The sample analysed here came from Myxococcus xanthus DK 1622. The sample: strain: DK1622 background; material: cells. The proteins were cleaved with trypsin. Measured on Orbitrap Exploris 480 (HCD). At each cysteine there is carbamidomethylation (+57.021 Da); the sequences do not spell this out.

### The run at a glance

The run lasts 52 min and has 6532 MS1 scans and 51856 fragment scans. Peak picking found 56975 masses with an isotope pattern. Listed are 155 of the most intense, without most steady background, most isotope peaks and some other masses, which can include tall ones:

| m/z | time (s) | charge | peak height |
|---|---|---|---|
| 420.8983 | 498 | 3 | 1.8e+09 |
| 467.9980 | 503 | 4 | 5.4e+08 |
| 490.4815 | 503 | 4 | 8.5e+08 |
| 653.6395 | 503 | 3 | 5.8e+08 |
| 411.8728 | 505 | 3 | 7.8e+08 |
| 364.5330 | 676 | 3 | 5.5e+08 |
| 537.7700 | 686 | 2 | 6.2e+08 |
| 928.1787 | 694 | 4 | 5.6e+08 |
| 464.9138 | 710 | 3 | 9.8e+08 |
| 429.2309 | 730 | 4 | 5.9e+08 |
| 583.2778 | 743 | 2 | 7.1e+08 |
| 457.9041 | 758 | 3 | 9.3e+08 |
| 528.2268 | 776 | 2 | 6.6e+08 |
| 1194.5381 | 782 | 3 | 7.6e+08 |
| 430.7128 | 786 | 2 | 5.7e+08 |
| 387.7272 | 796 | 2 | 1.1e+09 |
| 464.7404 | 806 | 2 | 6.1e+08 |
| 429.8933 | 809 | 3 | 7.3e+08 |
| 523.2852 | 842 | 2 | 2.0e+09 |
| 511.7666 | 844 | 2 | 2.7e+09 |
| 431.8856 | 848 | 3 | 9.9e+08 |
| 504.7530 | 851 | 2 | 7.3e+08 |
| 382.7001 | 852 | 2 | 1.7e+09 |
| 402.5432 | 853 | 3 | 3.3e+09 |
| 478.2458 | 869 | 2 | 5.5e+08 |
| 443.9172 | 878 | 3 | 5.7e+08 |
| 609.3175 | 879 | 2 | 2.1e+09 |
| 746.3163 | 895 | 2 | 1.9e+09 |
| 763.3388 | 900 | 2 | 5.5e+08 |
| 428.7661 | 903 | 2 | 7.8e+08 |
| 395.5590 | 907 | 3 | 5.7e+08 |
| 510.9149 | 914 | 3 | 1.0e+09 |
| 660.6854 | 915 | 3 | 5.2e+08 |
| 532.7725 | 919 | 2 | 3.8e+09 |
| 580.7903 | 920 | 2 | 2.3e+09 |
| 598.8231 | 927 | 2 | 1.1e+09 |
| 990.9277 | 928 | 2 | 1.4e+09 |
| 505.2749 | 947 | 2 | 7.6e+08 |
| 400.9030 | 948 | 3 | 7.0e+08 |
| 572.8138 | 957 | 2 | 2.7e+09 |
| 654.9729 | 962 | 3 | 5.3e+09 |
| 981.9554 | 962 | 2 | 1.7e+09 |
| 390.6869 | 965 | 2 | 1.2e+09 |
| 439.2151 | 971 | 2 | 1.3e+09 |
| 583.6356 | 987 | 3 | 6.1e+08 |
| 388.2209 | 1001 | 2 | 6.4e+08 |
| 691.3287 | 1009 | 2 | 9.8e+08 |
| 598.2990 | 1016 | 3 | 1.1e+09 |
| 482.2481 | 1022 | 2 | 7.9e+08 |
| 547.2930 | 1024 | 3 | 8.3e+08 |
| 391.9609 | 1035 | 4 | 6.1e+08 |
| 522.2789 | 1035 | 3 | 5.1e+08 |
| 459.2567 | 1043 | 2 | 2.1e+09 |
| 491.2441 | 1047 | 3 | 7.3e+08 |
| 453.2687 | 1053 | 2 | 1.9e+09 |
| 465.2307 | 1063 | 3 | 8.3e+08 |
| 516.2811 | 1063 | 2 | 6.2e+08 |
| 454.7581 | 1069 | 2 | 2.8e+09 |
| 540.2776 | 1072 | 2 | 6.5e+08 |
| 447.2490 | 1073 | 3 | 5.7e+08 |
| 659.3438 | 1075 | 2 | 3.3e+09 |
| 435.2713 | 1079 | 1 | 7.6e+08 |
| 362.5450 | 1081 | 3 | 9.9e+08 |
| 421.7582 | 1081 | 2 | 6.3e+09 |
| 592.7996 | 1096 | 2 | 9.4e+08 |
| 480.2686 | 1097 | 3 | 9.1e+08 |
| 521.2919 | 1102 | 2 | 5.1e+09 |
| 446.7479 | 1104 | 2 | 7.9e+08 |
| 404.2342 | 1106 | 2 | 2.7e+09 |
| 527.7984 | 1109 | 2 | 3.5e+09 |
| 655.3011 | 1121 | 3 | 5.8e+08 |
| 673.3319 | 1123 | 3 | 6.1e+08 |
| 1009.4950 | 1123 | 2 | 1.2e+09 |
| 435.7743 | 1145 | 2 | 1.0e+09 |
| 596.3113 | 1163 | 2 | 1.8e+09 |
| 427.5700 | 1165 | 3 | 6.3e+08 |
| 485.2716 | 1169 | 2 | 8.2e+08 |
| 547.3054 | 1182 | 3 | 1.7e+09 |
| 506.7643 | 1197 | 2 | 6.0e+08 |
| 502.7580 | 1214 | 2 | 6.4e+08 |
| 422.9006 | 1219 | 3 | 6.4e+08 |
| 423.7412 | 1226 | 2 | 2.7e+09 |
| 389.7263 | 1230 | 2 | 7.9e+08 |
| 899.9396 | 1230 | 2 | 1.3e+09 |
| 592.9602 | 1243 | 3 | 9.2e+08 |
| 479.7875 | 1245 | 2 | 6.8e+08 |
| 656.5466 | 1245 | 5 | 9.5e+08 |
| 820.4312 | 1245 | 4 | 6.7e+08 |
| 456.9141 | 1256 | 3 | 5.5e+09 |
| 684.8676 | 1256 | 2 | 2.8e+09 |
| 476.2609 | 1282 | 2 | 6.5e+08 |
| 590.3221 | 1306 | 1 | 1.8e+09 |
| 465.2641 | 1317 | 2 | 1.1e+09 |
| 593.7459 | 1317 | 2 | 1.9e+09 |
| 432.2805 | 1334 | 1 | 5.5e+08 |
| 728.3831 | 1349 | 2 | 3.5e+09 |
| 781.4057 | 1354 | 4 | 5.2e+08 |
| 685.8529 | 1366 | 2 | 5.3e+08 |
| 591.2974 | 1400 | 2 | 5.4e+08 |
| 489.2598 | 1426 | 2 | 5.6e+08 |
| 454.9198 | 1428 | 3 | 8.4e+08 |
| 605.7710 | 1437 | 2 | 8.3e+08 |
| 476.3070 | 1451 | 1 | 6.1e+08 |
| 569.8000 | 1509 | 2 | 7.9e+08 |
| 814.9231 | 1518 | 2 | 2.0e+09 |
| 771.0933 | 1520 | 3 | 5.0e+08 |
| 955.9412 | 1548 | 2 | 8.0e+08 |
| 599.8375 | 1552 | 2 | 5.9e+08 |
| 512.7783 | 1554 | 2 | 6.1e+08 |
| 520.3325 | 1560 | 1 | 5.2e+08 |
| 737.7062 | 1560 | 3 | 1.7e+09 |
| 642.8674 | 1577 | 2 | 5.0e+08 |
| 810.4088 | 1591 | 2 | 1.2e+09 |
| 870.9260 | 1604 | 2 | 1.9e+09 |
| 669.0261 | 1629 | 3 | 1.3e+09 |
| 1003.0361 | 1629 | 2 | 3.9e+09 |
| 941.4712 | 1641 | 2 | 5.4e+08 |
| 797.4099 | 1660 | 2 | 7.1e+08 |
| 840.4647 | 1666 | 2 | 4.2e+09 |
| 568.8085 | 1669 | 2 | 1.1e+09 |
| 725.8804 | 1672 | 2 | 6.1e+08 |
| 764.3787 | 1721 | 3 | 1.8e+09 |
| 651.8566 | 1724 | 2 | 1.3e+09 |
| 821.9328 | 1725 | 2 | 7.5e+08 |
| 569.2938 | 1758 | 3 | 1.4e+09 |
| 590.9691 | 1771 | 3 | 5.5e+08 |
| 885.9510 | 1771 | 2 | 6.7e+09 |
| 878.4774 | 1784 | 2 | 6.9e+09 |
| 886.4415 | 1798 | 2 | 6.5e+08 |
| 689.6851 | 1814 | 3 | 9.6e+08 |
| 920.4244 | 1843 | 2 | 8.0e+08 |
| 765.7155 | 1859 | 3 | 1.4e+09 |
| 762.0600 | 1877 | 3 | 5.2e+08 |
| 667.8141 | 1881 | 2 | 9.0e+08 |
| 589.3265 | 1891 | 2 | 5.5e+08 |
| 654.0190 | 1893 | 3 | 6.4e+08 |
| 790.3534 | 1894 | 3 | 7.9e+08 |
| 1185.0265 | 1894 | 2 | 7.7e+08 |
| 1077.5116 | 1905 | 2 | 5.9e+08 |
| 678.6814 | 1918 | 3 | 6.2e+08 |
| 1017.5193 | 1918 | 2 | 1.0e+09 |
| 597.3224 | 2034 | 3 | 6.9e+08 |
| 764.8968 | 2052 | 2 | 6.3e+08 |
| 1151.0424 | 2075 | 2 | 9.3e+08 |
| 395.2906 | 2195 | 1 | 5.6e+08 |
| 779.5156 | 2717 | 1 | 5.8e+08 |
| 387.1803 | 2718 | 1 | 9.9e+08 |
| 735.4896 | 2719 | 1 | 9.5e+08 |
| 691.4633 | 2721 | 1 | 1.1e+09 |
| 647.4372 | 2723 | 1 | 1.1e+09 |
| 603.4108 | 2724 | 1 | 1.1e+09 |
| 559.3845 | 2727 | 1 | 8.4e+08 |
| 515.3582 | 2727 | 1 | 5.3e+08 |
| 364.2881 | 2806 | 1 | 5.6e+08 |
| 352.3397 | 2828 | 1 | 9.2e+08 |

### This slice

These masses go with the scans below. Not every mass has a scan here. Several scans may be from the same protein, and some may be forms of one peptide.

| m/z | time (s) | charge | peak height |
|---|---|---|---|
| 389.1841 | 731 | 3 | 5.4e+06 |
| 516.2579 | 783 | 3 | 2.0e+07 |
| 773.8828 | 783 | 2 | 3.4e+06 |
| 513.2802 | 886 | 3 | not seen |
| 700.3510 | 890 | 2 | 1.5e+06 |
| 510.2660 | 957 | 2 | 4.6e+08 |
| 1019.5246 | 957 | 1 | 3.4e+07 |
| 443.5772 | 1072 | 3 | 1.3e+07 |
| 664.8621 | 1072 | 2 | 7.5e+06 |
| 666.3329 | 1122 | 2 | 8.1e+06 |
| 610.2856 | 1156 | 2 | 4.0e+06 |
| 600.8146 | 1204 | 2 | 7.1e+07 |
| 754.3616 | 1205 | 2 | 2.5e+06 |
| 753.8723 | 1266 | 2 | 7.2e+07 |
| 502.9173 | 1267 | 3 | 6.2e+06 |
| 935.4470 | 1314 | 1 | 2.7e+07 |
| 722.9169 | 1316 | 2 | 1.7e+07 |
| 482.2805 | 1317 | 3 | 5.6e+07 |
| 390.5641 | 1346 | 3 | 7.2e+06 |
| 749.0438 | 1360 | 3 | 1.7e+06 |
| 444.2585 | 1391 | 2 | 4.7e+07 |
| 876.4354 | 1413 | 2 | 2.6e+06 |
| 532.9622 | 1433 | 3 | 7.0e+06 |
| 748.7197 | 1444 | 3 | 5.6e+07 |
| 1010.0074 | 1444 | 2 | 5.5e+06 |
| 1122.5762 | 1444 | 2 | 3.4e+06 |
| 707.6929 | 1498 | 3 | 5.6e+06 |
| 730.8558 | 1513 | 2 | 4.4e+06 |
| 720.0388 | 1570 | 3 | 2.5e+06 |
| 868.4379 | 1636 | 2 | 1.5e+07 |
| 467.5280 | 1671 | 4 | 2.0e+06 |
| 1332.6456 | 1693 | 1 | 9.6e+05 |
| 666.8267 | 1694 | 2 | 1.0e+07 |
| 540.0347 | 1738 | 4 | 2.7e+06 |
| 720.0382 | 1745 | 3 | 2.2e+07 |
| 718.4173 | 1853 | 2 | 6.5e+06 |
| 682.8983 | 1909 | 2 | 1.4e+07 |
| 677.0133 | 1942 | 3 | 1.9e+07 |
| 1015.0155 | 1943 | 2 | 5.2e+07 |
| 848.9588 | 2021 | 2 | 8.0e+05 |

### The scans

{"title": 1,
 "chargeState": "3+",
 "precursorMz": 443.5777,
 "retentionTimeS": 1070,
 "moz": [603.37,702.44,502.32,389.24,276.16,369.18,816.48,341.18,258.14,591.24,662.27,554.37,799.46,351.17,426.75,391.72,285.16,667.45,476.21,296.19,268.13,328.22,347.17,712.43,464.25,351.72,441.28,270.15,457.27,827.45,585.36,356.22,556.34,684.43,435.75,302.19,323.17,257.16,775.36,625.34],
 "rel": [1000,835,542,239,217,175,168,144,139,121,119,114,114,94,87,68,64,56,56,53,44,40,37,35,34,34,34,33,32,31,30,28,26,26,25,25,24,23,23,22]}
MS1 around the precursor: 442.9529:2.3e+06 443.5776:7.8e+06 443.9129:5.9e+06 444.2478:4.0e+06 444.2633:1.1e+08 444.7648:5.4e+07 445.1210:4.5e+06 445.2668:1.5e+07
Labelled peaks: 347.17: y3, 476.21: y4, 591.24: y5, 662.27: y6, 775.36: y7, 441.28: b4, 554.37: b5, 667.45: b6
Top hit: KLQALLADEDGR
Probability correct: 90%
Also possible: n/a
Likely also present: ANVTLLEK (2+), giving 276.16: y2, 285.16: b3, 389.24: y3, 502.32: y4, 603.37: y5, 702.44: y6, 816.48: y7

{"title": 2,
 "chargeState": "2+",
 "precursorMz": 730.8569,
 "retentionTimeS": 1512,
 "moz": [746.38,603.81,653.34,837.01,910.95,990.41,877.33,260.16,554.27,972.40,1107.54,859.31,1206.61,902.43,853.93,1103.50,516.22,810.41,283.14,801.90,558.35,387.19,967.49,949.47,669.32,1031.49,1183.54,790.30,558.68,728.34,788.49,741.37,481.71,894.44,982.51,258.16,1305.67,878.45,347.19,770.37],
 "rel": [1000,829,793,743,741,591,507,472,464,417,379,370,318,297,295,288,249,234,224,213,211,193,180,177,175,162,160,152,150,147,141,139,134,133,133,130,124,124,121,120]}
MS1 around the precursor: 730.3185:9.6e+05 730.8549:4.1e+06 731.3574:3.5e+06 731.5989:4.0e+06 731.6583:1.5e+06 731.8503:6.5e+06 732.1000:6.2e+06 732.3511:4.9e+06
Labelled peaks: 260.16: y2, 347.19: y3, 387.19: b4, 669.32: b7, 770.37: b8, 1183.54: b12-H2O
Top hit: LSADPNATMNVSLQ
Probability correct: 90%
Also possible: n/a

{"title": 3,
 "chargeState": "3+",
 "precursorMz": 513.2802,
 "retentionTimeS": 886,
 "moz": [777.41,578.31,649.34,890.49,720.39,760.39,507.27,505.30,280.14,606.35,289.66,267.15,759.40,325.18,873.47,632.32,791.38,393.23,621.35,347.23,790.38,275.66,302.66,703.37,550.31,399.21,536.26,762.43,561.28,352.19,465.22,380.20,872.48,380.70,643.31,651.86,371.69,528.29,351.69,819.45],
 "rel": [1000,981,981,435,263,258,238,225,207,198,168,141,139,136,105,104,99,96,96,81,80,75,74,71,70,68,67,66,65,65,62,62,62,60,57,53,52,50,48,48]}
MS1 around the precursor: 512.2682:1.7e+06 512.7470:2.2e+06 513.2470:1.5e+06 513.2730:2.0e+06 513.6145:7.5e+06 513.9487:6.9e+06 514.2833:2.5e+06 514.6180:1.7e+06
Labelled peaks: nothing assigned
Top hit: unknown

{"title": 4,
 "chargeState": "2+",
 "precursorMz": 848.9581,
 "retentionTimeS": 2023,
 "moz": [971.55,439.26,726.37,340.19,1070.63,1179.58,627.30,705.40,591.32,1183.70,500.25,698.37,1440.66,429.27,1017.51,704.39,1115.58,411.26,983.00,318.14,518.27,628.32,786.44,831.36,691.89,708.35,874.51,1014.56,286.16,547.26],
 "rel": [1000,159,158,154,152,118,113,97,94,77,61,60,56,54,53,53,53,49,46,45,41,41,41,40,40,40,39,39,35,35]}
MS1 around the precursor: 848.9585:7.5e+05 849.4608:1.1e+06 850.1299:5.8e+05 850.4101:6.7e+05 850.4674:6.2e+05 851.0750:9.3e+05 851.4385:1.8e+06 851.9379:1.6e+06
Labelled peaks: 704.39: y6, 874.51: y8, 971.55: y9, 1070.63: y10, 1183.70: y11, 705.40: y13++, 627.30: b6, 726.37: b7, 786.44: y7-NH3, 708.35: b7-H2O, 698.37: a7, 340.19: int. PEL, 439.26: int. PELV
Top hit: TGEPELVPAVTDSLLR
Probability correct: 90%
Also possible: n/a

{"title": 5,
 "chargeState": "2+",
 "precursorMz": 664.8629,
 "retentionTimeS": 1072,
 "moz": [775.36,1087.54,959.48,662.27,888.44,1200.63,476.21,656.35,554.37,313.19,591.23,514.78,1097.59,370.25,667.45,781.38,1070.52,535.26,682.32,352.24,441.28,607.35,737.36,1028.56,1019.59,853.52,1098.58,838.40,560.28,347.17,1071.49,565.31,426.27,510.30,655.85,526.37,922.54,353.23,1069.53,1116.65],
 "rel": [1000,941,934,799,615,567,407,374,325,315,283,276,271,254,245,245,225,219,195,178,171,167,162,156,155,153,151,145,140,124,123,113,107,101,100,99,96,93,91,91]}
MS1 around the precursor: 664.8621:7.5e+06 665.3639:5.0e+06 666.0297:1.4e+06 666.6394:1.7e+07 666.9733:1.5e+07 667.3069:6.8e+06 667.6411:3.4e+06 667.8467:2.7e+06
The same neutral mass as scan 1, at another charge and at about the same time. Shared peaks include that scan's b4, b5, b6, y3, y4, y5, y6 and y7.
Labelled peaks: 347.17: y3, 476.21: y4, 591.23: y5, 662.27: y6, 775.36: y7, 888.44: y8, 959.48: y9, 1087.54: y10, 1200.63: y11, 370.25: b3, 441.28: b4, 554.37: b5, 667.45: b6, 853.52: b8, 1097.59: b10, 1069.53: y10-H2O, 1070.52: y10-NH3, 535.26: y10-H2O++, 352.24: b3-H2O, 526.37: a5, 655.85: parent-H2O++, 656.35: parent-NH3++, 313.19: int. LQA, 426.27: int. LQAL
Top hit: KLQALLADEDGR
Probability correct: 99%
Also possible: n/a

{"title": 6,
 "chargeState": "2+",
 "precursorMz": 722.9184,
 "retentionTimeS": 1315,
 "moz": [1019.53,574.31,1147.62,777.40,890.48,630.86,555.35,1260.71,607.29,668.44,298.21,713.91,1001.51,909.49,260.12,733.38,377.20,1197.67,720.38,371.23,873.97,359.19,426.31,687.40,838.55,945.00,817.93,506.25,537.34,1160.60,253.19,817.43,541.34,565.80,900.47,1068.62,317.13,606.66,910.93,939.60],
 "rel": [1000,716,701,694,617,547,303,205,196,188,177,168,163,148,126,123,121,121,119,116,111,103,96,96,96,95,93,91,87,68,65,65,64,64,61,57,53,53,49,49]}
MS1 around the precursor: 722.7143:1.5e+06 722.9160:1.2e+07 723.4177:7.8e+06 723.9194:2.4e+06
Labelled peaks: 377.20: y3, 506.25: y4, 607.29: y5, 720.38: y6, 777.40: y7, 890.48: y8, 1019.53: y9, 1147.62: y10, 574.31: y10++, 1260.71: y11, 630.86: y11++, 687.40: y12++, 298.21: b3, 426.31: b4, 555.35: b5, 668.44: b6, 1068.62: b10, 1197.67: b11, 359.19: y3-H2O, 1001.51: y9-H2O, 565.80: y10-NH3++, 537.34: b5-H2O, 713.91: parent-H2O++, 371.23: int. IKE
Top hit: ALIKELGLTEETK
Probability correct: 99%
Also possible: n/a

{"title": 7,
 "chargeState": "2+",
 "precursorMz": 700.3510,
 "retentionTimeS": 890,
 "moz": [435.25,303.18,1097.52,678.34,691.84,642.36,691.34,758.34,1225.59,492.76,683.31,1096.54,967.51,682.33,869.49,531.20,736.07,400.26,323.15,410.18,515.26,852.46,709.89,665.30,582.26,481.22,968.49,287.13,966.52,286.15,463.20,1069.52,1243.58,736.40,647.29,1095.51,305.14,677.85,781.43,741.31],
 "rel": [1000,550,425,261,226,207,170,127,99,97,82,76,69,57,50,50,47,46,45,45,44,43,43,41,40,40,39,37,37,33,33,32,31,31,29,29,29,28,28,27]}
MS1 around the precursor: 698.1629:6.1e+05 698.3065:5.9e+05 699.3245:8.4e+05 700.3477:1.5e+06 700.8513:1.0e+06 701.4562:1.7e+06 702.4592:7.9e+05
Labelled peaks: 303.18: y2, 642.36: y5, 869.49: y7, 435.25: y7++, 492.76: y8++, 287.13: b3, 531.20: b5, 758.34: b7, 968.49: b9, 1097.52: b10, 1225.59: b11, 286.15: y2-NH3, 781.43: y6-NH3, 852.46: y7-NH3, 966.52: y8-H2O, 967.51: y8-NH3, 1096.54: y9-NH3, 741.31: b7-NH3, 691.34: parent-H2O++, 691.84: parent-NH3++
Top hit: TGQEDARPLEQR
Probability correct: 99%
Also possible: n/a

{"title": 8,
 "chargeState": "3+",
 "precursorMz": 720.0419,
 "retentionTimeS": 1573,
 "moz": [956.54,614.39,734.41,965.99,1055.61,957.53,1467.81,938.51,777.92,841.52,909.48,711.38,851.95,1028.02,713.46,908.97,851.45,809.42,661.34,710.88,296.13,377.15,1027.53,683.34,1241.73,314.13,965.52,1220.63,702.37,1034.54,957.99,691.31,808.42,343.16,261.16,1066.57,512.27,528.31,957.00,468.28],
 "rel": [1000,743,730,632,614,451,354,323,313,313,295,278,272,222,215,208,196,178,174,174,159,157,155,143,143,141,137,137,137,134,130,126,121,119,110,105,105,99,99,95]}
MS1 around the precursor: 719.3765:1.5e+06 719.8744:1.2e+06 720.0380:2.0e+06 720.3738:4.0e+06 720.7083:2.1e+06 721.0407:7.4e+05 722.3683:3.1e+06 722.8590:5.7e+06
Labelled peaks: 614.39: y5, 713.46: y6, 841.52: y7, 956.54: y8, 1055.61: y9, 528.31: y9++, 1241.73: y11, 1467.81: y13, 734.41: y13++, 777.92: y14++, 851.45: y15++, 908.97: y16++, 965.99: y17++, 691.31: b6, 957.00: y17-H2O++, 296.13: int. SPE-H2O, 314.13: int. SPE, 343.16: int. LND, 377.15: int. NDF, 468.28: int. PELK, 851.95: y15++ iso1, 909.48: y16++ iso1
Top hit: NLNDFSPESVVN(+0.98)QVPELKK
Probability correct: 98%
Also possible: n/a

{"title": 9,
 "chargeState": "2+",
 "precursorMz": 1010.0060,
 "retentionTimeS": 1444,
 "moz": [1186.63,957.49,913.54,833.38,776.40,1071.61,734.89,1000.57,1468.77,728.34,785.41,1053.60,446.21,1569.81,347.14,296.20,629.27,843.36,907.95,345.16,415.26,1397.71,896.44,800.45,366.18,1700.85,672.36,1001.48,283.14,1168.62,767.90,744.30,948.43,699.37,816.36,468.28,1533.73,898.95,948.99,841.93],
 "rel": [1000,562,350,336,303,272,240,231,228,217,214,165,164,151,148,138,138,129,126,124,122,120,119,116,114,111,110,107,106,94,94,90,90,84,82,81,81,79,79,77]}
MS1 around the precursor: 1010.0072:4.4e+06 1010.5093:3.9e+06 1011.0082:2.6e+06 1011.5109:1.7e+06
Labelled peaks: 833.38: y8, 1533.73: y15, 415.26: b4, 672.36: b7, 800.45: b8, 913.54: b9, 1000.57: b10, 1071.61: b11, 1186.63: b12, 699.37: b14++, 1468.77: b15, 734.89: b15++, 1569.81: b16, 785.41: b16++, 1700.85: b17, 907.95: b18++, 957.49: b19++, 816.36: y8-NH3, 296.20: b3-H2O, 468.28: b5-H2O, 1053.60: b11-H2O, 1168.62: b12-H2O, 776.40: b16-H2O++, 841.93: b17-H2O++, 898.95: b18-H2O++, 283.14: int. PNA, 345.16: int. MNV, 347.14: int. TMN, 446.21: int. TMNV, 629.27: int. PNATMN
Top hit: VTLTAADKLSADPNATMNVS
Probability correct: 99%
Also possible: n/a

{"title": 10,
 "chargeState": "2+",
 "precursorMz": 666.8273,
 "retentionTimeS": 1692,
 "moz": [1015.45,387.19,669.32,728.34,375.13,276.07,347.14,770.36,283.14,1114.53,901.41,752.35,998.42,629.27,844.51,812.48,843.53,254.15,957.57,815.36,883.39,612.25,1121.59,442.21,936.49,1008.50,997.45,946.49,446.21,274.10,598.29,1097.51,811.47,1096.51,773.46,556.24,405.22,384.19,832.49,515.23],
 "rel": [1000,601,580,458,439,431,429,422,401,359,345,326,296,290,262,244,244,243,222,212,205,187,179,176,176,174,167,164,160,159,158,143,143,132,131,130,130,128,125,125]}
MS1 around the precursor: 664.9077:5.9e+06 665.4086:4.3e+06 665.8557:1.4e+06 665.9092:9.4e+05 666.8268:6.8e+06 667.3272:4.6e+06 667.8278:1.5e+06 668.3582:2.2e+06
Against scan 2, the neutral mass is about 128.06 Da lighter. Shared peaks include scan 2's b4, b7 and b8.
Labelled peaks: 387.19: b4, 598.29: b6, 669.32: b7, 770.36: b8, 901.41: b9, 1015.45: b10, 1114.53: b11, 254.15: b3-H2O, 752.35: b8-H2O, 883.39: b9-H2O, 997.45: b10-H2O, 998.42: b10-NH3, 1096.51: b11-H2O, 1097.51: b11-NH3, 274.10: int. SAD, 283.14: int. PNA, 347.14: int. TMN, 384.19: int. PNAT, 515.23: int. PNATM, 629.27: int. PNATMN
Top hit: LSADPNATMNVSL
Probability correct: 99%
Also possible: n/a

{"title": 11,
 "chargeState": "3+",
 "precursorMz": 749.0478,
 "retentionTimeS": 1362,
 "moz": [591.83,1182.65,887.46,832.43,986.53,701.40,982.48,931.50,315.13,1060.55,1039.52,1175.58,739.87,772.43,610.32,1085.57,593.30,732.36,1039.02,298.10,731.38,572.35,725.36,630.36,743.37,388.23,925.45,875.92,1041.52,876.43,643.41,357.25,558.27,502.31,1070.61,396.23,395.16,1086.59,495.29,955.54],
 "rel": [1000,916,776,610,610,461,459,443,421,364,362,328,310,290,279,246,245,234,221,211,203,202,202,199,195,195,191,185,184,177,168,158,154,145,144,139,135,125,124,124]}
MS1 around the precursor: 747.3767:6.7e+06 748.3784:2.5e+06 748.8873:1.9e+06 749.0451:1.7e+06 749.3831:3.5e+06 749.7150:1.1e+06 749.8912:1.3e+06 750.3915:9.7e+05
Labelled peaks: 502.31: y4, 630.36: y5, 701.40: y6, 832.43: y7, 931.50: y8, 1060.55: y9, 1175.58: y10, 875.92: y15++, 925.45: y16++, 982.48: y17++, 1039.02: y18++, 396.23: b4, 495.29: b5, 610.32: b6, 593.30: b11++, 743.37: parent-NH3+++, 1039.52: y18++ iso1
Top hit: APINVDKANFN(+0.98)EVMAQQNLK
Probability correct: 95%
Also possible: n/a

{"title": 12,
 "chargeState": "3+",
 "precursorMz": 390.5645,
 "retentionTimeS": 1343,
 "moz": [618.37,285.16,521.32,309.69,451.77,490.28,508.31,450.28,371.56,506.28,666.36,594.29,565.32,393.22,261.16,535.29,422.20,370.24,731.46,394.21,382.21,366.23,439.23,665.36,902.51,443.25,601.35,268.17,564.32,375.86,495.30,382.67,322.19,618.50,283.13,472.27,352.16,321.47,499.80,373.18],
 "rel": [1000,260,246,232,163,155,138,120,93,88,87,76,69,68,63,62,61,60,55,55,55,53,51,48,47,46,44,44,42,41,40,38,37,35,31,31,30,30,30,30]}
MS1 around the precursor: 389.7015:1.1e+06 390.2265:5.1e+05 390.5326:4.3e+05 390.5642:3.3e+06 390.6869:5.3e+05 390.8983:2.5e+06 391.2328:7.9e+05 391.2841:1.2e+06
Labelled peaks: 450.28: y3, 521.32: y4, 261.16: y4++, 618.37: y5, 309.69: y5++, 731.46: y6, 366.23: y6++, 902.51: y8, 451.77: y8++, 508.31: y9++, 371.56: y10+++, 268.17: b3, 439.23: b5, 601.35: y5-NH3, 443.25: y8-NH3++, 499.80: y9-NH3++, 422.20: b5-NH3, 535.29: b6-NH3, 285.16: int. LGN, 382.21: int. PLGN, 472.27: int. PAFR, 495.30: int. PLGNL
Top hit: GPLGNLPAFRK
Probability correct: 99%
Also possible: n/a

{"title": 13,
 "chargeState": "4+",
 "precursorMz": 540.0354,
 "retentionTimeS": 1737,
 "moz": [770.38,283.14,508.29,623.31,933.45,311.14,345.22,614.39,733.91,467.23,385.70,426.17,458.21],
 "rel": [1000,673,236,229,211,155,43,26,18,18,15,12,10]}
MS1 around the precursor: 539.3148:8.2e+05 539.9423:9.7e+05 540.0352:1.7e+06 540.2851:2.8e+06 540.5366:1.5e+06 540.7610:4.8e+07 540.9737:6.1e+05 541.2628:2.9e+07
Labelled peaks: 614.39: y5, 733.91: y13++
Top hit: NLNDFSPESVVNQVPELKK
Probability correct: 60%
Also possible: n/a
Likely also present: FYFDYGLR (2+), giving 311.14: b2, 345.22: y3, 458.21: b3, 508.29: y4, 623.31: y5, 770.38: y6, 933.45: y7

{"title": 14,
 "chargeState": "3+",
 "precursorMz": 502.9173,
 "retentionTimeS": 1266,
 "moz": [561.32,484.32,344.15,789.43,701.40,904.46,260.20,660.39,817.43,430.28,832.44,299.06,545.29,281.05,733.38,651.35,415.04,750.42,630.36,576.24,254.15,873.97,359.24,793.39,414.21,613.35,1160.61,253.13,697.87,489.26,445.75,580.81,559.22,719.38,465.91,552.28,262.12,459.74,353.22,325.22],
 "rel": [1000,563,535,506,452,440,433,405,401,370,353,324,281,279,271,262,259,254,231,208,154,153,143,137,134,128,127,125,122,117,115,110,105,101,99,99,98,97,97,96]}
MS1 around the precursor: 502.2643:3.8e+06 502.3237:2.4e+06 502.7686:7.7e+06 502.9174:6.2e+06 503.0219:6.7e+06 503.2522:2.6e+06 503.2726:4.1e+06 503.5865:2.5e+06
Relative to scan 11, this peptide measures about 738.39 Da lighter. The peaks in common include scan 11's y5, y6 and y7.
Labelled peaks: 260.20: y2, 630.36: y5, 701.40: y6, 832.44: y7, 576.24: b5, 559.22: b5-NH3
Top hit: ANFNEVMAQQNLK
Probability correct: 90%
Also possible: n/a

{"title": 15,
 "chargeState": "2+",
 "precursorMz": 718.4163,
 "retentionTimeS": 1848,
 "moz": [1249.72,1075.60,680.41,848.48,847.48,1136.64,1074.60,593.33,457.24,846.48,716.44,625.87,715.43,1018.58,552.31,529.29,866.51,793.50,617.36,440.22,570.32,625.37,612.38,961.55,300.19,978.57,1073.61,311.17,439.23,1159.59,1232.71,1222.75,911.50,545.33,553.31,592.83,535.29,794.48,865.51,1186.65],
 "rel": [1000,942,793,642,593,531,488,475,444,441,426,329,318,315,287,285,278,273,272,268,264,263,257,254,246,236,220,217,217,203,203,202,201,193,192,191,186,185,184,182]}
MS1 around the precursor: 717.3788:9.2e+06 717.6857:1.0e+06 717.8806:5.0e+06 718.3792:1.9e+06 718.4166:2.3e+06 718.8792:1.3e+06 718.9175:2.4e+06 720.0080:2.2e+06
Labelled peaks: 300.19: y3, 866.51: y9, 457.24: b5, 570.32: b6, 1136.64: b12, 1249.72: b13, 625.37: b13++, 439.23: b5-H2O, 440.22: b5-NH3, 552.31: b6-H2O, 680.41: b7-H2O, 1232.71: b13-NH3, 625.87: b13++ iso1
Top hit: SALNALKGPLGNLPA
Probability correct: 80%
Also possible: n/a

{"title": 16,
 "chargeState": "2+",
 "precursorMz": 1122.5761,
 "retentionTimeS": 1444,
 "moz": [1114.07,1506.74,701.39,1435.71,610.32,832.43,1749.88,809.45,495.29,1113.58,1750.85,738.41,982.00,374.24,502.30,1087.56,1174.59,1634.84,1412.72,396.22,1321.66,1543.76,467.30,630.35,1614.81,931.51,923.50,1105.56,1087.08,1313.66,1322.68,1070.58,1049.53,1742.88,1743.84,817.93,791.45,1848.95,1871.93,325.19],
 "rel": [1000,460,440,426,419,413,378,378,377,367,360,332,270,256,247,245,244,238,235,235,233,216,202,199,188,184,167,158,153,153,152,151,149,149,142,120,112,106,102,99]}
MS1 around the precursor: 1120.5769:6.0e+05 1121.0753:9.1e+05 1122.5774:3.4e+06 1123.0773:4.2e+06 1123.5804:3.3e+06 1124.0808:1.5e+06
Relative to scan 11, this peptide measures about 0.98 Da lighter. The peaks in common include that scan's b4, b5, b6, y4, y5, y6, y7 and y8. Moved by the same mass, divided by the ion's charge: that scan's y10 to 1174.59, y17++ to 982.00.
Labelled peaks: 374.24: y3, 502.30: y4, 630.35: y5, 701.39: y6, 832.43: y7, 931.51: y8, 1174.59: y10, 1321.66: y11, 1435.71: y12, 1506.74: y13, 1634.84: y14, 817.93: y14++, 1749.88: y15, 1848.95: y16, 982.00: y17++, 396.22: b4, 495.29: b5, 610.32: b6, 738.41: b7, 809.45: b8, 923.50: b9, 1070.58: b10, 1313.66: b12, 1412.72: b13, 1543.76: b14, 1614.81: b15, 1742.88: b16, 1049.53: b19++, 791.45: b8-H2O, 467.30: a5, 1113.58: parent-H2O++, 1114.07: parent-NH3++, 325.19: int. PIN
Top hit: APINVDKANFNEVMAQQNLK
Probability correct: 99%
Also possible: n/a

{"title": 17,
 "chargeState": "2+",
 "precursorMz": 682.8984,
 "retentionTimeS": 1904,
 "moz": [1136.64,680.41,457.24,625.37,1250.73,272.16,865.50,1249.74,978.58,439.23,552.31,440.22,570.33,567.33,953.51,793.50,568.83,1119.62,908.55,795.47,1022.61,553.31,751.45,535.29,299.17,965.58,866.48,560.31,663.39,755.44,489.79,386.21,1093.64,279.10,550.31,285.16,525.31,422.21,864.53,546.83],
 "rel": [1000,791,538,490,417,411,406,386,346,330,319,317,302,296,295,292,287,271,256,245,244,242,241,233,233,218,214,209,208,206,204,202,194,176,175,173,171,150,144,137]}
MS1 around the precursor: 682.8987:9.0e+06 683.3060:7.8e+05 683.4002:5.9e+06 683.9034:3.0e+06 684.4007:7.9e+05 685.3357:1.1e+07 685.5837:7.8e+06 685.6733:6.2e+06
Labelled peaks: 795.47: y8, 908.55: y9, 1093.64: y11, 272.16: b3, 386.21: b4, 457.24: b5, 570.33: b6, 755.44: b8, 965.58: b10, 1022.61: b11, 1136.64: b12, 568.83: b12++, 1249.74: b13, 625.37: b13++, 439.23: b5-H2O, 440.22: b5-NH3, 552.31: b6-H2O, 680.41: b7-H2O, 1119.62: b12-NH3, 560.31: b12-NH3++, 285.16: int. LGN, 299.17: int. ALN, 1250.73: b13 iso1
Top hit: SALNALKGPLGNLP
Probability correct: 99%
Also possible: n/a

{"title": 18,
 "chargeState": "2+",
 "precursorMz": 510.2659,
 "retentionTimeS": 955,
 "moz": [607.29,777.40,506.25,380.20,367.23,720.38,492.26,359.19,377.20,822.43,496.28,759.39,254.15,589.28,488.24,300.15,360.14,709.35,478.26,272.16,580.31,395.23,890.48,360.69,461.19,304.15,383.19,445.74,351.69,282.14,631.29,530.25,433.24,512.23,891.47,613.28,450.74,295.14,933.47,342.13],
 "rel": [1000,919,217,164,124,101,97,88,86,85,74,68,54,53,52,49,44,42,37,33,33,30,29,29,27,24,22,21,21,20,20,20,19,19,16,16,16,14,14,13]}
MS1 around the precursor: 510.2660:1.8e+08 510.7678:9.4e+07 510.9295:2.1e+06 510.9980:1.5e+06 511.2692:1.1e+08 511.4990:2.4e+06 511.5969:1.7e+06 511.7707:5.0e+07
Compared with scan 6, this peptide measures about 425.31 Da lighter. Shared peaks include scan 6's y3, y4, y5, y6, y7 and y8.
Labelled peaks: 377.20: y3, 506.25: y4, 607.29: y5, 304.15: y5++, 720.38: y6, 360.69: y6++, 777.40: y7, 890.48: y8, 445.74: y8++, 300.15: b3, 359.19: y3-H2O, 488.24: y4-H2O, 589.28: y5-H2O, 295.14: y5-H2O++, 351.69: y6-H2O++, 759.39: y7-H2O, 380.20: y7-H2O++, 282.14: b3-H2O, 395.23: b4-H2O, 496.28: b5-H2O, 272.16: a3, 342.13: int. TEE-H2O, 360.14: int. TEE, 461.19: int. TEET
Top hit: ELGLTEETK
Probability correct: 99%
Also possible: n/a

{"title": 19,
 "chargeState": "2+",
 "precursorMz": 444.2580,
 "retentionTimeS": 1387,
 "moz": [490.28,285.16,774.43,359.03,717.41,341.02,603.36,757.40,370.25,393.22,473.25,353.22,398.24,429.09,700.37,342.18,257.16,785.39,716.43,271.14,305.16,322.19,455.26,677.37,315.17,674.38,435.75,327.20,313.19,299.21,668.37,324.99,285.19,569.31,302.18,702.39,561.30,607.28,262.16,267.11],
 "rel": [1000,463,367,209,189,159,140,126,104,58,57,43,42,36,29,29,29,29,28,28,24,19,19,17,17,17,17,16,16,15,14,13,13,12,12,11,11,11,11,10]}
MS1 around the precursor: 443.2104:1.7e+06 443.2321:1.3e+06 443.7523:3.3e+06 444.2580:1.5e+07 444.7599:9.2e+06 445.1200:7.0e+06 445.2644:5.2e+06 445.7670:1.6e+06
Labelled peaks: 322.19: y2, 393.22: y3, 490.28: y4, 603.36: y5, 302.18: y5++, 717.41: y6, 774.43: y7, 285.16: b3, 398.24: b4, 305.16: y2-NH3, 473.25: y4-NH3, 700.37: y6-NH3, 757.40: y7-NH3, 257.16: a3, 370.25: a4, 435.75: parent-NH3++
Top hit: LGNLPAFR
Probability correct: 99%
Also possible: n/a

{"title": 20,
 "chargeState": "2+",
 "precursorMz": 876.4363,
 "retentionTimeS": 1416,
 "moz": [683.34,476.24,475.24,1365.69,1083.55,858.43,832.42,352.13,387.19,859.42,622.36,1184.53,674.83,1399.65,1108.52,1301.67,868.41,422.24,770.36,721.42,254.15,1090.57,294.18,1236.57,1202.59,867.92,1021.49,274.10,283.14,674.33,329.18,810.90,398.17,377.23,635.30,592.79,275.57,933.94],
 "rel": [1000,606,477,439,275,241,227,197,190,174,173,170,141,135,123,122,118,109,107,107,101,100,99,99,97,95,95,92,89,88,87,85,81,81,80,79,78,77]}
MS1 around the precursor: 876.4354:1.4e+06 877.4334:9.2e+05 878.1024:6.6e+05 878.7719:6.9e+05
Labelled peaks: 294.18: y2, 422.24: y3, 622.36: y5, 721.42: y6, 1083.55: y9, 1365.69: y12, 683.34: y12++, 387.19: b4, 770.36: b8, 674.33: y12-H2O++, 674.83: y12-NH3++, 810.90: y15-H2O++, 254.15: b3-H2O, 867.92: parent-NH3++, 274.10: int. SAD, 283.14: int. PNA, 329.18: int. SLQ, 398.17: int. ADPN
Top hit: LSADPNATM(+15.99)NVSLQFK
Probability correct: 90%
Also possible: n/a

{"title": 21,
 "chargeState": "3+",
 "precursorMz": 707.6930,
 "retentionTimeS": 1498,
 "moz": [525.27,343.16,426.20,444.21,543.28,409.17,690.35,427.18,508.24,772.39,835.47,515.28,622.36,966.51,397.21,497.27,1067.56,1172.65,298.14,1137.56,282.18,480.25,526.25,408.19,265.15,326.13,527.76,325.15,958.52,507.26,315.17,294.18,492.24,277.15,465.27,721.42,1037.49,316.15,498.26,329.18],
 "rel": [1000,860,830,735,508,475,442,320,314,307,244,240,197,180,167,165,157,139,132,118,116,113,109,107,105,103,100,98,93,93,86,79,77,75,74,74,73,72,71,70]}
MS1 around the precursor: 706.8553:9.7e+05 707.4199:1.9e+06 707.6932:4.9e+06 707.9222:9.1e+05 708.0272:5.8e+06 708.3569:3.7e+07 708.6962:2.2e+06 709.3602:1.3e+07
Relative to scan 20, the neutral mass is about 369.20 Da heavier. Shared peaks include that scan's y2, y5 and y6.
Labelled peaks: 294.18: y2, 622.36: y5, 721.42: y6, 835.47: y7, 966.51: y8, 1067.56: y9, 329.18: b7++, 772.39: b8, 492.24: b10++, 527.76: b11++, 277.15: y2-NH3, 1037.49: b11-NH3, 1137.56: b12-H2O, 315.17: int. ADK
Top hit: AADKLSADPNATMNVSLQFK
Probability correct: 90%
Also possible: n/a

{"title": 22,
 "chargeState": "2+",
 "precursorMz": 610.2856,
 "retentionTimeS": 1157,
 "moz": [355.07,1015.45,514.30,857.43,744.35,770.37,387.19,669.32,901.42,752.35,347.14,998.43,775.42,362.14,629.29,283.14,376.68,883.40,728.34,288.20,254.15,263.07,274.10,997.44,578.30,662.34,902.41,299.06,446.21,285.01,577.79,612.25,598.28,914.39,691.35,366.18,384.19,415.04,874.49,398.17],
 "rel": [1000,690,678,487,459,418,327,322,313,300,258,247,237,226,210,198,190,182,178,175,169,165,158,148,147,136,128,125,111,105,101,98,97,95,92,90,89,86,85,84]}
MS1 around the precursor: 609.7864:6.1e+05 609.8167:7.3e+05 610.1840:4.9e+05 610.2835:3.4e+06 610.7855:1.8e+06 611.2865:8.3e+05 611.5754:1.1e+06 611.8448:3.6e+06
Against scan 10, this peptide measures about 113.08 Da lighter. Recurring here: that scan's b4, b6, b7, b8, b9 and b10.
Labelled peaks: 387.19: b4, 598.28: b6, 669.32: b7, 770.37: b8, 901.42: b9, 1015.45: b10, 254.15: b3-H2O, 752.35: b8-H2O, 883.40: b9-H2O, 997.44: b10-H2O, 998.43: b10-NH3, 274.10: int. SAD, 283.14: int. PNA, 347.14: int. TMN, 384.19: int. PNAT, 398.17: int. ADPN
Top hit: LSADPNATMNVS
Probability correct: 99%
Also possible: n/a

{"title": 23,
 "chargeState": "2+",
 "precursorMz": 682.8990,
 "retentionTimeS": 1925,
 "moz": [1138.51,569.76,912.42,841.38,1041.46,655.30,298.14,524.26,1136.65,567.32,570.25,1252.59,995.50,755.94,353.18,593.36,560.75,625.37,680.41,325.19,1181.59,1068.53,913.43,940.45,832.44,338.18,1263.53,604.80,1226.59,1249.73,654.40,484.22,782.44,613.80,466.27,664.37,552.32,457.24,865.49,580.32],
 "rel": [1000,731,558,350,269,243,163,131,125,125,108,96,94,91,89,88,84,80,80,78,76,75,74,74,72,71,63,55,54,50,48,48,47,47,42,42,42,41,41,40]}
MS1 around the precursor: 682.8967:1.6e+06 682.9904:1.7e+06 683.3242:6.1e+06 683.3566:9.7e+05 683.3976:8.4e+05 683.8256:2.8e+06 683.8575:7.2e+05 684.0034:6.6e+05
Same precursor as scan 17 and at about the same time. The peaks in common include that scan's b5, b12, b13 and b13++.
Labelled peaks: 457.24: b5, 1136.65: b12, 1249.73: b13, 625.37: b13++, 325.19: y3-H2O, 552.32: b6-H2O, 680.41: b7-H2O
Top hit: SALNALKGPLGNLP
Probability correct: 60%
Also possible: n/a

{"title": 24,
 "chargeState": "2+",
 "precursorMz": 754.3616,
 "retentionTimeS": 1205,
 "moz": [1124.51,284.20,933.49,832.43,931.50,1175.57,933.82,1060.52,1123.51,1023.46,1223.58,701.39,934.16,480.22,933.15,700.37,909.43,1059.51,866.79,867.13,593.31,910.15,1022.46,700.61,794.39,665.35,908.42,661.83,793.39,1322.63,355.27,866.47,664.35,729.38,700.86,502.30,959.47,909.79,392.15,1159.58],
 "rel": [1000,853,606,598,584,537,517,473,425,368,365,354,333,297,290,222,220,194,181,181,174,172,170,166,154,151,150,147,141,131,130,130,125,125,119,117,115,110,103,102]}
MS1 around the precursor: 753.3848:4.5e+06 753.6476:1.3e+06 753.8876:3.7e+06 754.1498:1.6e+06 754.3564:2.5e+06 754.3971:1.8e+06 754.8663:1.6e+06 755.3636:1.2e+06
Compared with scan 11, the neutral mass is about 737.41 Da lighter. The peaks in common include that scan's y4, y6, y7, y8 and y10.
Labelled peaks: 502.30: y4, 701.39: y6, 832.43: y7, 931.50: y8, 1175.57: y10, 661.83: y11++, 392.15: int. FN(+0.98)E
Top hit: ANFN(+0.98)EVMAQQNLK
Probability correct: 98%
Also possible: n/a

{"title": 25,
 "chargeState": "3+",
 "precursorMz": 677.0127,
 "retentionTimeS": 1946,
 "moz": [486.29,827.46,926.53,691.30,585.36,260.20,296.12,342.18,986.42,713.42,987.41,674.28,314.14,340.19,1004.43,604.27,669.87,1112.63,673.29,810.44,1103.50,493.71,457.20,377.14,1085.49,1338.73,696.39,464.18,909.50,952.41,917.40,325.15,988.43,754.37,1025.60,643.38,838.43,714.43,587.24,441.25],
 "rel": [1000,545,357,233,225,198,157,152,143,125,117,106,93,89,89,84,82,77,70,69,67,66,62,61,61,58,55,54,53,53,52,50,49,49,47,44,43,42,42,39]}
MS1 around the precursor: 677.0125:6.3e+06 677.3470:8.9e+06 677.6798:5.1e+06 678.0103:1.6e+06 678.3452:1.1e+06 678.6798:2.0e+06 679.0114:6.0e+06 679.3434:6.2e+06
Against scan 8, the neutral mass is about 129.09 Da lighter. Recurring here: that scan's b6. Moved by the same mass, divided by the ion's charge: scan 8's y8 to 827.46 (y7 here), y9 to 926.53 (y8 here), y11 to 1112.63 (y10 here), y13 to 1338.73 (y12 here), y13++ to 669.87 (y12++ here).
Labelled peaks: 260.20: y2, 486.29: y4, 585.36: y5, 713.42: y6, 827.46: y7, 926.53: y8, 1025.60: y9, 1112.63: y10, 1338.73: y12, 669.87: y12++, 342.18: b3, 457.20: b4, 604.27: b5, 691.30: b6, 917.40: b8, 1004.43: b9, 1103.50: b10, 696.39: y6-NH3, 810.44: y7-NH3, 909.50: y8-NH3, 325.15: b3-NH3, 587.24: b5-NH3, 673.29: b6-H2O, 674.28: b6-NH3, 986.42: b9-H2O, 987.41: b9-NH3, 1085.49: b10-H2O, 296.12: int. SPE-H2O, 314.14: int. SPE, 340.19: int. PEL, 377.14: int. NDF, 441.25: int. VVNQ, 464.18: int. NDFS
Top hit: NLNDFSPESVVNQVPELK
Probability correct: 99%
Also possible: n/a

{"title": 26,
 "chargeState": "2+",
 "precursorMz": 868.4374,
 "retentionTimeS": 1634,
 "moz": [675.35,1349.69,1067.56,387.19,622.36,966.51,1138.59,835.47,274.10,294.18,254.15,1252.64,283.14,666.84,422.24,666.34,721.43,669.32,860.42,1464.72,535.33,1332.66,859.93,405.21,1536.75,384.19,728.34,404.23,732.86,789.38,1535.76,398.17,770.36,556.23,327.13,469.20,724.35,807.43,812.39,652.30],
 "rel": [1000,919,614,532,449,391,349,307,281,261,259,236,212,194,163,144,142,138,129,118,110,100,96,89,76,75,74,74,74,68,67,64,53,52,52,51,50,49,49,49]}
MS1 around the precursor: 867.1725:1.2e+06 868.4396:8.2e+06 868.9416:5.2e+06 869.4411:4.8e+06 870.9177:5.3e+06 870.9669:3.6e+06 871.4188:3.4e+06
Against scan 20, this peptide measures about 16.00 Da lighter. Shared peaks include scan 20's b4, b8, y2, y3, y5 and y6. Shifted by that mass, divided by the ion's charge: scan 20's y9 to 1067.56, y12 to 1349.69, y12++ to 675.35.
Labelled peaks: 294.18: y2, 422.24: y3, 535.33: y4, 622.36: y5, 721.43: y6, 835.47: y7, 966.51: y8, 1067.56: y9, 1138.59: y10, 1252.64: y11, 1349.69: y12, 675.35: y12++, 1464.72: y13, 732.86: y13++, 1535.76: y14, 387.19: b4, 669.32: b7, 770.36: b8, 404.23: y3-H2O, 405.21: y3-NH3, 1332.66: y12-NH3, 666.34: y12-H2O++, 666.84: y12-NH3++, 724.35: y13-NH3++, 254.15: b3-H2O, 652.30: b7-NH3, 859.93: parent-NH3++, 274.10: int. SAD, 283.14: int. PNA, 327.13: int. DPN, 384.19: int. PNAT, 398.17: int. ADPN, 860.42: parent-NH3++ iso1, 1536.75: y14 iso1
Top hit: LSADPNATMNVSLQFK
Probability correct: 99%
Also possible: n/a

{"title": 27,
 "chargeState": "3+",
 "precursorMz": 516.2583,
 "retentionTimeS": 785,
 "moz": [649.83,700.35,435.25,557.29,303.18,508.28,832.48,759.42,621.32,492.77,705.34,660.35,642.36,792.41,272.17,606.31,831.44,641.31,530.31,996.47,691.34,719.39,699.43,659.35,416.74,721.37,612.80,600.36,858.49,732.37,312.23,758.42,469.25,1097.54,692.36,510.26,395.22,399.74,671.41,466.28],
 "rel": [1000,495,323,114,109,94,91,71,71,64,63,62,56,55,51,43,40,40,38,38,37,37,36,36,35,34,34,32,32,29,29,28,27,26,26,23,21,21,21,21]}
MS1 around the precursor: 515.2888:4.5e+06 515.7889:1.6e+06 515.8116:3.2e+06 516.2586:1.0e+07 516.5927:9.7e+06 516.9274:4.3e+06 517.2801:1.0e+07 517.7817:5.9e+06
Against scan 7, this peptide measures about 147.07 Da heavier. The peaks in common include scan 7's y2, y5, y7++ and y8++.
Labelled peaks: 303.18: y2, 642.36: y5, 435.25: y7++, 492.77: y8++, 557.29: y9++, 621.32: y10++, 649.83: y11++, 700.35: y12++, 612.80: y10-NH3++, 641.31: y11-NH3++, 691.34: y12-H2O++, 1097.54: b10-H2O, 510.26: parent-H2O+++
Top hit: FTGQEDARPLEQR
Probability correct: 99%
Also possible: n/a

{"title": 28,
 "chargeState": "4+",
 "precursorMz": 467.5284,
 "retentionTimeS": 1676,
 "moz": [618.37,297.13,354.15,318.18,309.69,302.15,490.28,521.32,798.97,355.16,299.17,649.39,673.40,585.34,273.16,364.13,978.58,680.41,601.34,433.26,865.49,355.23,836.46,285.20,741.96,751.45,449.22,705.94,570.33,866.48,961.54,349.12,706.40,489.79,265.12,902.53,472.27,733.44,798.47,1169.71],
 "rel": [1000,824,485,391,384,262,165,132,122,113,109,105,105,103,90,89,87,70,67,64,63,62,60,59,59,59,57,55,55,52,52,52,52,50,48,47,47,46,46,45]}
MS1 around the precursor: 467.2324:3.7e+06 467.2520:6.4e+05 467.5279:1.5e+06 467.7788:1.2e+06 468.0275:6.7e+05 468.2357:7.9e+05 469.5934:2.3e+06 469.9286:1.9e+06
Compared with scan 12, this peptide measures about 697.41 Da heavier. The peaks in common include scan 12's y4, y5, y5++ and y8.
Labelled peaks: 521.32: y4, 618.37: y5, 309.69: y5++, 902.53: y8, 585.34: y11++, 649.39: y12++, 433.26: y12+++, 705.94: y13++, 798.47: y15++, 570.33: b6, 601.34: y5-NH3, 680.41: b7-H2O, 299.17: int. ALN, 472.27: int. PAFR
Top hit: SALNALKGPLGNLPAFRK
Probability correct: 90%
Also possible: n/a

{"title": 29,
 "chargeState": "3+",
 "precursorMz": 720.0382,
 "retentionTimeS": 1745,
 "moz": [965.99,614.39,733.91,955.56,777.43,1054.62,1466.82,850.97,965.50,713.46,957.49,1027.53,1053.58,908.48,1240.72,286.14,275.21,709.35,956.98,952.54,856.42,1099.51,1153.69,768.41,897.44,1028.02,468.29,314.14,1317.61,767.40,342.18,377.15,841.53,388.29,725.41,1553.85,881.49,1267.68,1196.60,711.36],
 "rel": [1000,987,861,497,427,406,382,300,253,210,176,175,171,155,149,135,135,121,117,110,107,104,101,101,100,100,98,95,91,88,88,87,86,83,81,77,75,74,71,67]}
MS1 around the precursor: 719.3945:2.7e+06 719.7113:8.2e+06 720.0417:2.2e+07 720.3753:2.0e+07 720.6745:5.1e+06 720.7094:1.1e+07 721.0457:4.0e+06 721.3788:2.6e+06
The same precursor as scan 8, but 3 min later. A modification may sit on another residue here, which would move the fragments between the two sites. Shared peaks include that scan's y5, y6 and y17++.
Labelled peaks: 275.21: y2, 388.29: y3, 614.39: y5, 713.46: y6, 955.56: y8, 1054.62: y9, 1153.69: y10, 1240.72: y11, 1466.82: y13, 733.91: y13++, 1553.85: y14, 777.43: y14++, 850.97: y15++, 908.48: y16++, 965.99: y17++, 1317.61: b12, 725.41: y13-NH3++, 956.98: y17-H2O++, 957.49: y17-NH3++, 314.14: int. SPE, 342.18: int. VNQ
Top hit: NLN(+0.98)DFSPESVVNQVPELKK
Probability correct: 75%
Also possible: N(+0.98)LNDFSPESVVNQVPELKK - 15%
The site of the modification is ambiguous.

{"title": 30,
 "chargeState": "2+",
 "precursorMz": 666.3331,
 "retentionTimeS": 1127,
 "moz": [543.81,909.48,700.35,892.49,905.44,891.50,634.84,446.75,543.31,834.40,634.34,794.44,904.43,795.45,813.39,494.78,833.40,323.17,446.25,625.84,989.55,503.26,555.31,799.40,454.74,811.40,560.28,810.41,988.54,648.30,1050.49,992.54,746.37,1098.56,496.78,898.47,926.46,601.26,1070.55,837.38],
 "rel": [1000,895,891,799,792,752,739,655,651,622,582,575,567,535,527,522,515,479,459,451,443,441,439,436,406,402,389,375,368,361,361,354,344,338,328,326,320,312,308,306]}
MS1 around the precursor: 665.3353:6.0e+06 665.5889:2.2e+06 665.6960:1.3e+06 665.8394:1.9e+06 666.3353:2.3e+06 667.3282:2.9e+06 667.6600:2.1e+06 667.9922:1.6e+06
Labelled peaks: 837.38: y7, 1050.49: y9, 1070.55: b10
Top hit: APINVDKANFNE
Probability correct: 70%
Also possible: n/a

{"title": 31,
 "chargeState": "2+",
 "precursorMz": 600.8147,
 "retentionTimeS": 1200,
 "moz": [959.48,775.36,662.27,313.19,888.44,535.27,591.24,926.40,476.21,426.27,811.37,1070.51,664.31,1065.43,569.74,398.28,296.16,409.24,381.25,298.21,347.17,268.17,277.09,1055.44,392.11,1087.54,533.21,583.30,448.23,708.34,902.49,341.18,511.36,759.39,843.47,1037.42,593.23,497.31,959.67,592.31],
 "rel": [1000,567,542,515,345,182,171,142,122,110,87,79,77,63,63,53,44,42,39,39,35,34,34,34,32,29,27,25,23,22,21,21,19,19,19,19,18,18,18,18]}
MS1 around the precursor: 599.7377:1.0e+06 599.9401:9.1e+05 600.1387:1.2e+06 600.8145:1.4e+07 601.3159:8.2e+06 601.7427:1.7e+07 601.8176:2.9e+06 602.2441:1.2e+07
Relative to scan 5, the neutral mass is about 128.10 Da lighter. The peaks in common include that scan's y3, y4, y5, y6, y7, y8, y9 and y10. Moved by the same mass: that scan's b4 to 313.19 (b3 here), b5 to 426.27 (b4 here).
Labelled peaks: 347.17: y3, 476.21: y4, 591.24: y5, 662.27: y6, 775.36: y7, 888.44: y8, 959.48: y9, 1087.54: y10, 313.19: b3, 426.27: b4, 1070.51: y10-NH3, 535.27: y10-H2O++, 296.16: b3-NH3, 409.24: b4-NH3, 398.28: a4, 298.21: int. ALL
Top hit: LQALLADEDGR
Probability correct: 99%
Also possible: n/a
Likely also present: M(+15.99)EDFESSWR (2+), giving 277.09: b2, 392.11: b3, 448.23: y3, 664.31: y5, 811.37: y6, 926.40: y7, 1055.44: y8

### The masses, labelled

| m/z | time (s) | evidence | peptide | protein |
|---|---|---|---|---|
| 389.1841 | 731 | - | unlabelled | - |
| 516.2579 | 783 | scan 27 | FTGQEDARPLEQR | Type VI secretion system-associated protein (Q1D305) |
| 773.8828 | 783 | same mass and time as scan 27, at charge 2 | FTGQEDARPLEQR | Type VI secretion system-associated protein (Q1D305) |
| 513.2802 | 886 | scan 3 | unlabelled | - |
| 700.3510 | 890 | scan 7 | TGQEDARPLEQR | Type VI secretion system-associated protein (Q1D305) |
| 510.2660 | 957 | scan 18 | ELGLTEETK | Type VI secretion system-associated protein (Q1D305) |
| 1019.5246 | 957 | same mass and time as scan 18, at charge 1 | ELGLTEETK | Type VI secretion system-associated protein (Q1D305) |
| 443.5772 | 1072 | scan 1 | KLQALLADEDGR | Type VI secretion system-associated protein (Q1D305) |
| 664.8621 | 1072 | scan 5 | KLQALLADEDGR | Type VI secretion system-associated protein (Q1D305) |
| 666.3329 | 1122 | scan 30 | APINVDKANFNE (uncertain) | Type VI secretion system-associated protein (Q1D305), if the peptide is right |
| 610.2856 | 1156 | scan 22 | LSADPNATMNVS | Type VI secretion system-associated protein (Q1D305) |
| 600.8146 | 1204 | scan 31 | LQALLADEDGR | Type VI secretion system-associated protein (Q1D305) |
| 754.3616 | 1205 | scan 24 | ANFN(+0.98)EVMAQQNLK | Type VI secretion system-associated protein (Q1D305) |
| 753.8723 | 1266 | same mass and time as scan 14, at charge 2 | ANFNEVMAQQNLK | Type VI secretion system-associated protein (Q1D305) |
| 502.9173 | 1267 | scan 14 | ANFNEVMAQQNLK | Type VI secretion system-associated protein (Q1D305) |
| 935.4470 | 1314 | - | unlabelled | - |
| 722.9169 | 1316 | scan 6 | ALIKELGLTEETK | Type VI secretion system-associated protein (Q1D305) |
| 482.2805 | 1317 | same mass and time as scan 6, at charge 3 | ALIKELGLTEETK | Type VI secretion system-associated protein (Q1D305) |
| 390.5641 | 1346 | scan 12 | GPLGNLPAFRK | Type VI secretion system-associated protein (Q1D305) |
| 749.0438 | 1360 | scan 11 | APINVDKANFN(+0.98)EVMAQQNLK | Type VI secretion system-associated protein (Q1D305) |
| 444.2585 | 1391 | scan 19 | LGNLPAFR | Type VI secretion system-associated protein (Q1D305) |
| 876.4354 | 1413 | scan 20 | LSADPNATM(+15.99)NVSLQFK | Type VI secretion system-associated protein (Q1D305) |
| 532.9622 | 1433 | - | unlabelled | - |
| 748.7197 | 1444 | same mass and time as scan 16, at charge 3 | APINVDKANFNEVMAQQNLK | Type VI secretion system-associated protein (Q1D305) |
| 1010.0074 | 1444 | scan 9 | VTLTAADKLSADPNATMNVS | Type VI secretion system-associated protein (Q1D305) |
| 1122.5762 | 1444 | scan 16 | APINVDKANFNEVMAQQNLK | Type VI secretion system-associated protein (Q1D305) |
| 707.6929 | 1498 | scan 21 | AADKLSADPNATMNVSLQFK | Type VI secretion system-associated protein (Q1D305) |
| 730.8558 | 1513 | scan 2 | LSADPNATMNVSLQ | Type VI secretion system-associated protein (Q1D305) |
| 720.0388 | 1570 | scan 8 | NLNDFSPESVVN(+0.98)QVPELKK | Type VI secretion system-associated protein (Q1D305) |
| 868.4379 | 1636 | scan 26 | LSADPNATMNVSLQFK | Type VI secretion system-associated protein (Q1D305) |
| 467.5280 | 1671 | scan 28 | SALNALKGPLGNLPAFRK | Type VI secretion system-associated protein (Q1D305) |
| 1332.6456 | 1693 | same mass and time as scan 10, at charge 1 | LSADPNATMNVSL | Type VI secretion system-associated protein (Q1D305) |
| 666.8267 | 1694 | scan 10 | LSADPNATMNVSL | Type VI secretion system-associated protein (Q1D305) |
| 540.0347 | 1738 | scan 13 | NLNDFSPESVVNQVPELKK (uncertain) | Type VI secretion system-associated protein (Q1D305), if the peptide is right |
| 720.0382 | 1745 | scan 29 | NLN(+0.98)DFSPESVVNQVPELKK (site uncertain) | Type VI secretion system-associated protein (Q1D305) |
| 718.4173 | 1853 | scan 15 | SALNALKGPLGNLPA (uncertain) | Type VI secretion system-associated protein (Q1D305), if the peptide is right |
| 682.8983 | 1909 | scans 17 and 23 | SALNALKGPLGNLP | Type VI secretion system-associated protein (Q1D305) |
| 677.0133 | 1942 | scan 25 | NLNDFSPESVVNQVPELK | Type VI secretion system-associated protein (Q1D305) |
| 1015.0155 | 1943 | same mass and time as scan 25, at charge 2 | NLNDFSPESVVNQVPELK | Type VI secretion system-associated protein (Q1D305) |
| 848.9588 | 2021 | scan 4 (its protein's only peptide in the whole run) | TGEPELVPAVTDSLLR | histidine kinase (Q1CX05) (rests on one peptide) |

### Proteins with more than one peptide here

- Scans 1, 2, 5, 6, 7, 8, 9, 10, 11, 12, 14, 16, 17, 18, 19, 20, 21, 22, 24, 25, 26, 27, 28, 29 and 31: 20 peptides of Type VI secretion system-associated protein (MXAN_4807, Q1D305). These scans cover residues 40-115, 121-150 and 152-164 of its 164 residues. Scans 13, 15, 23 and 30 may belong here too.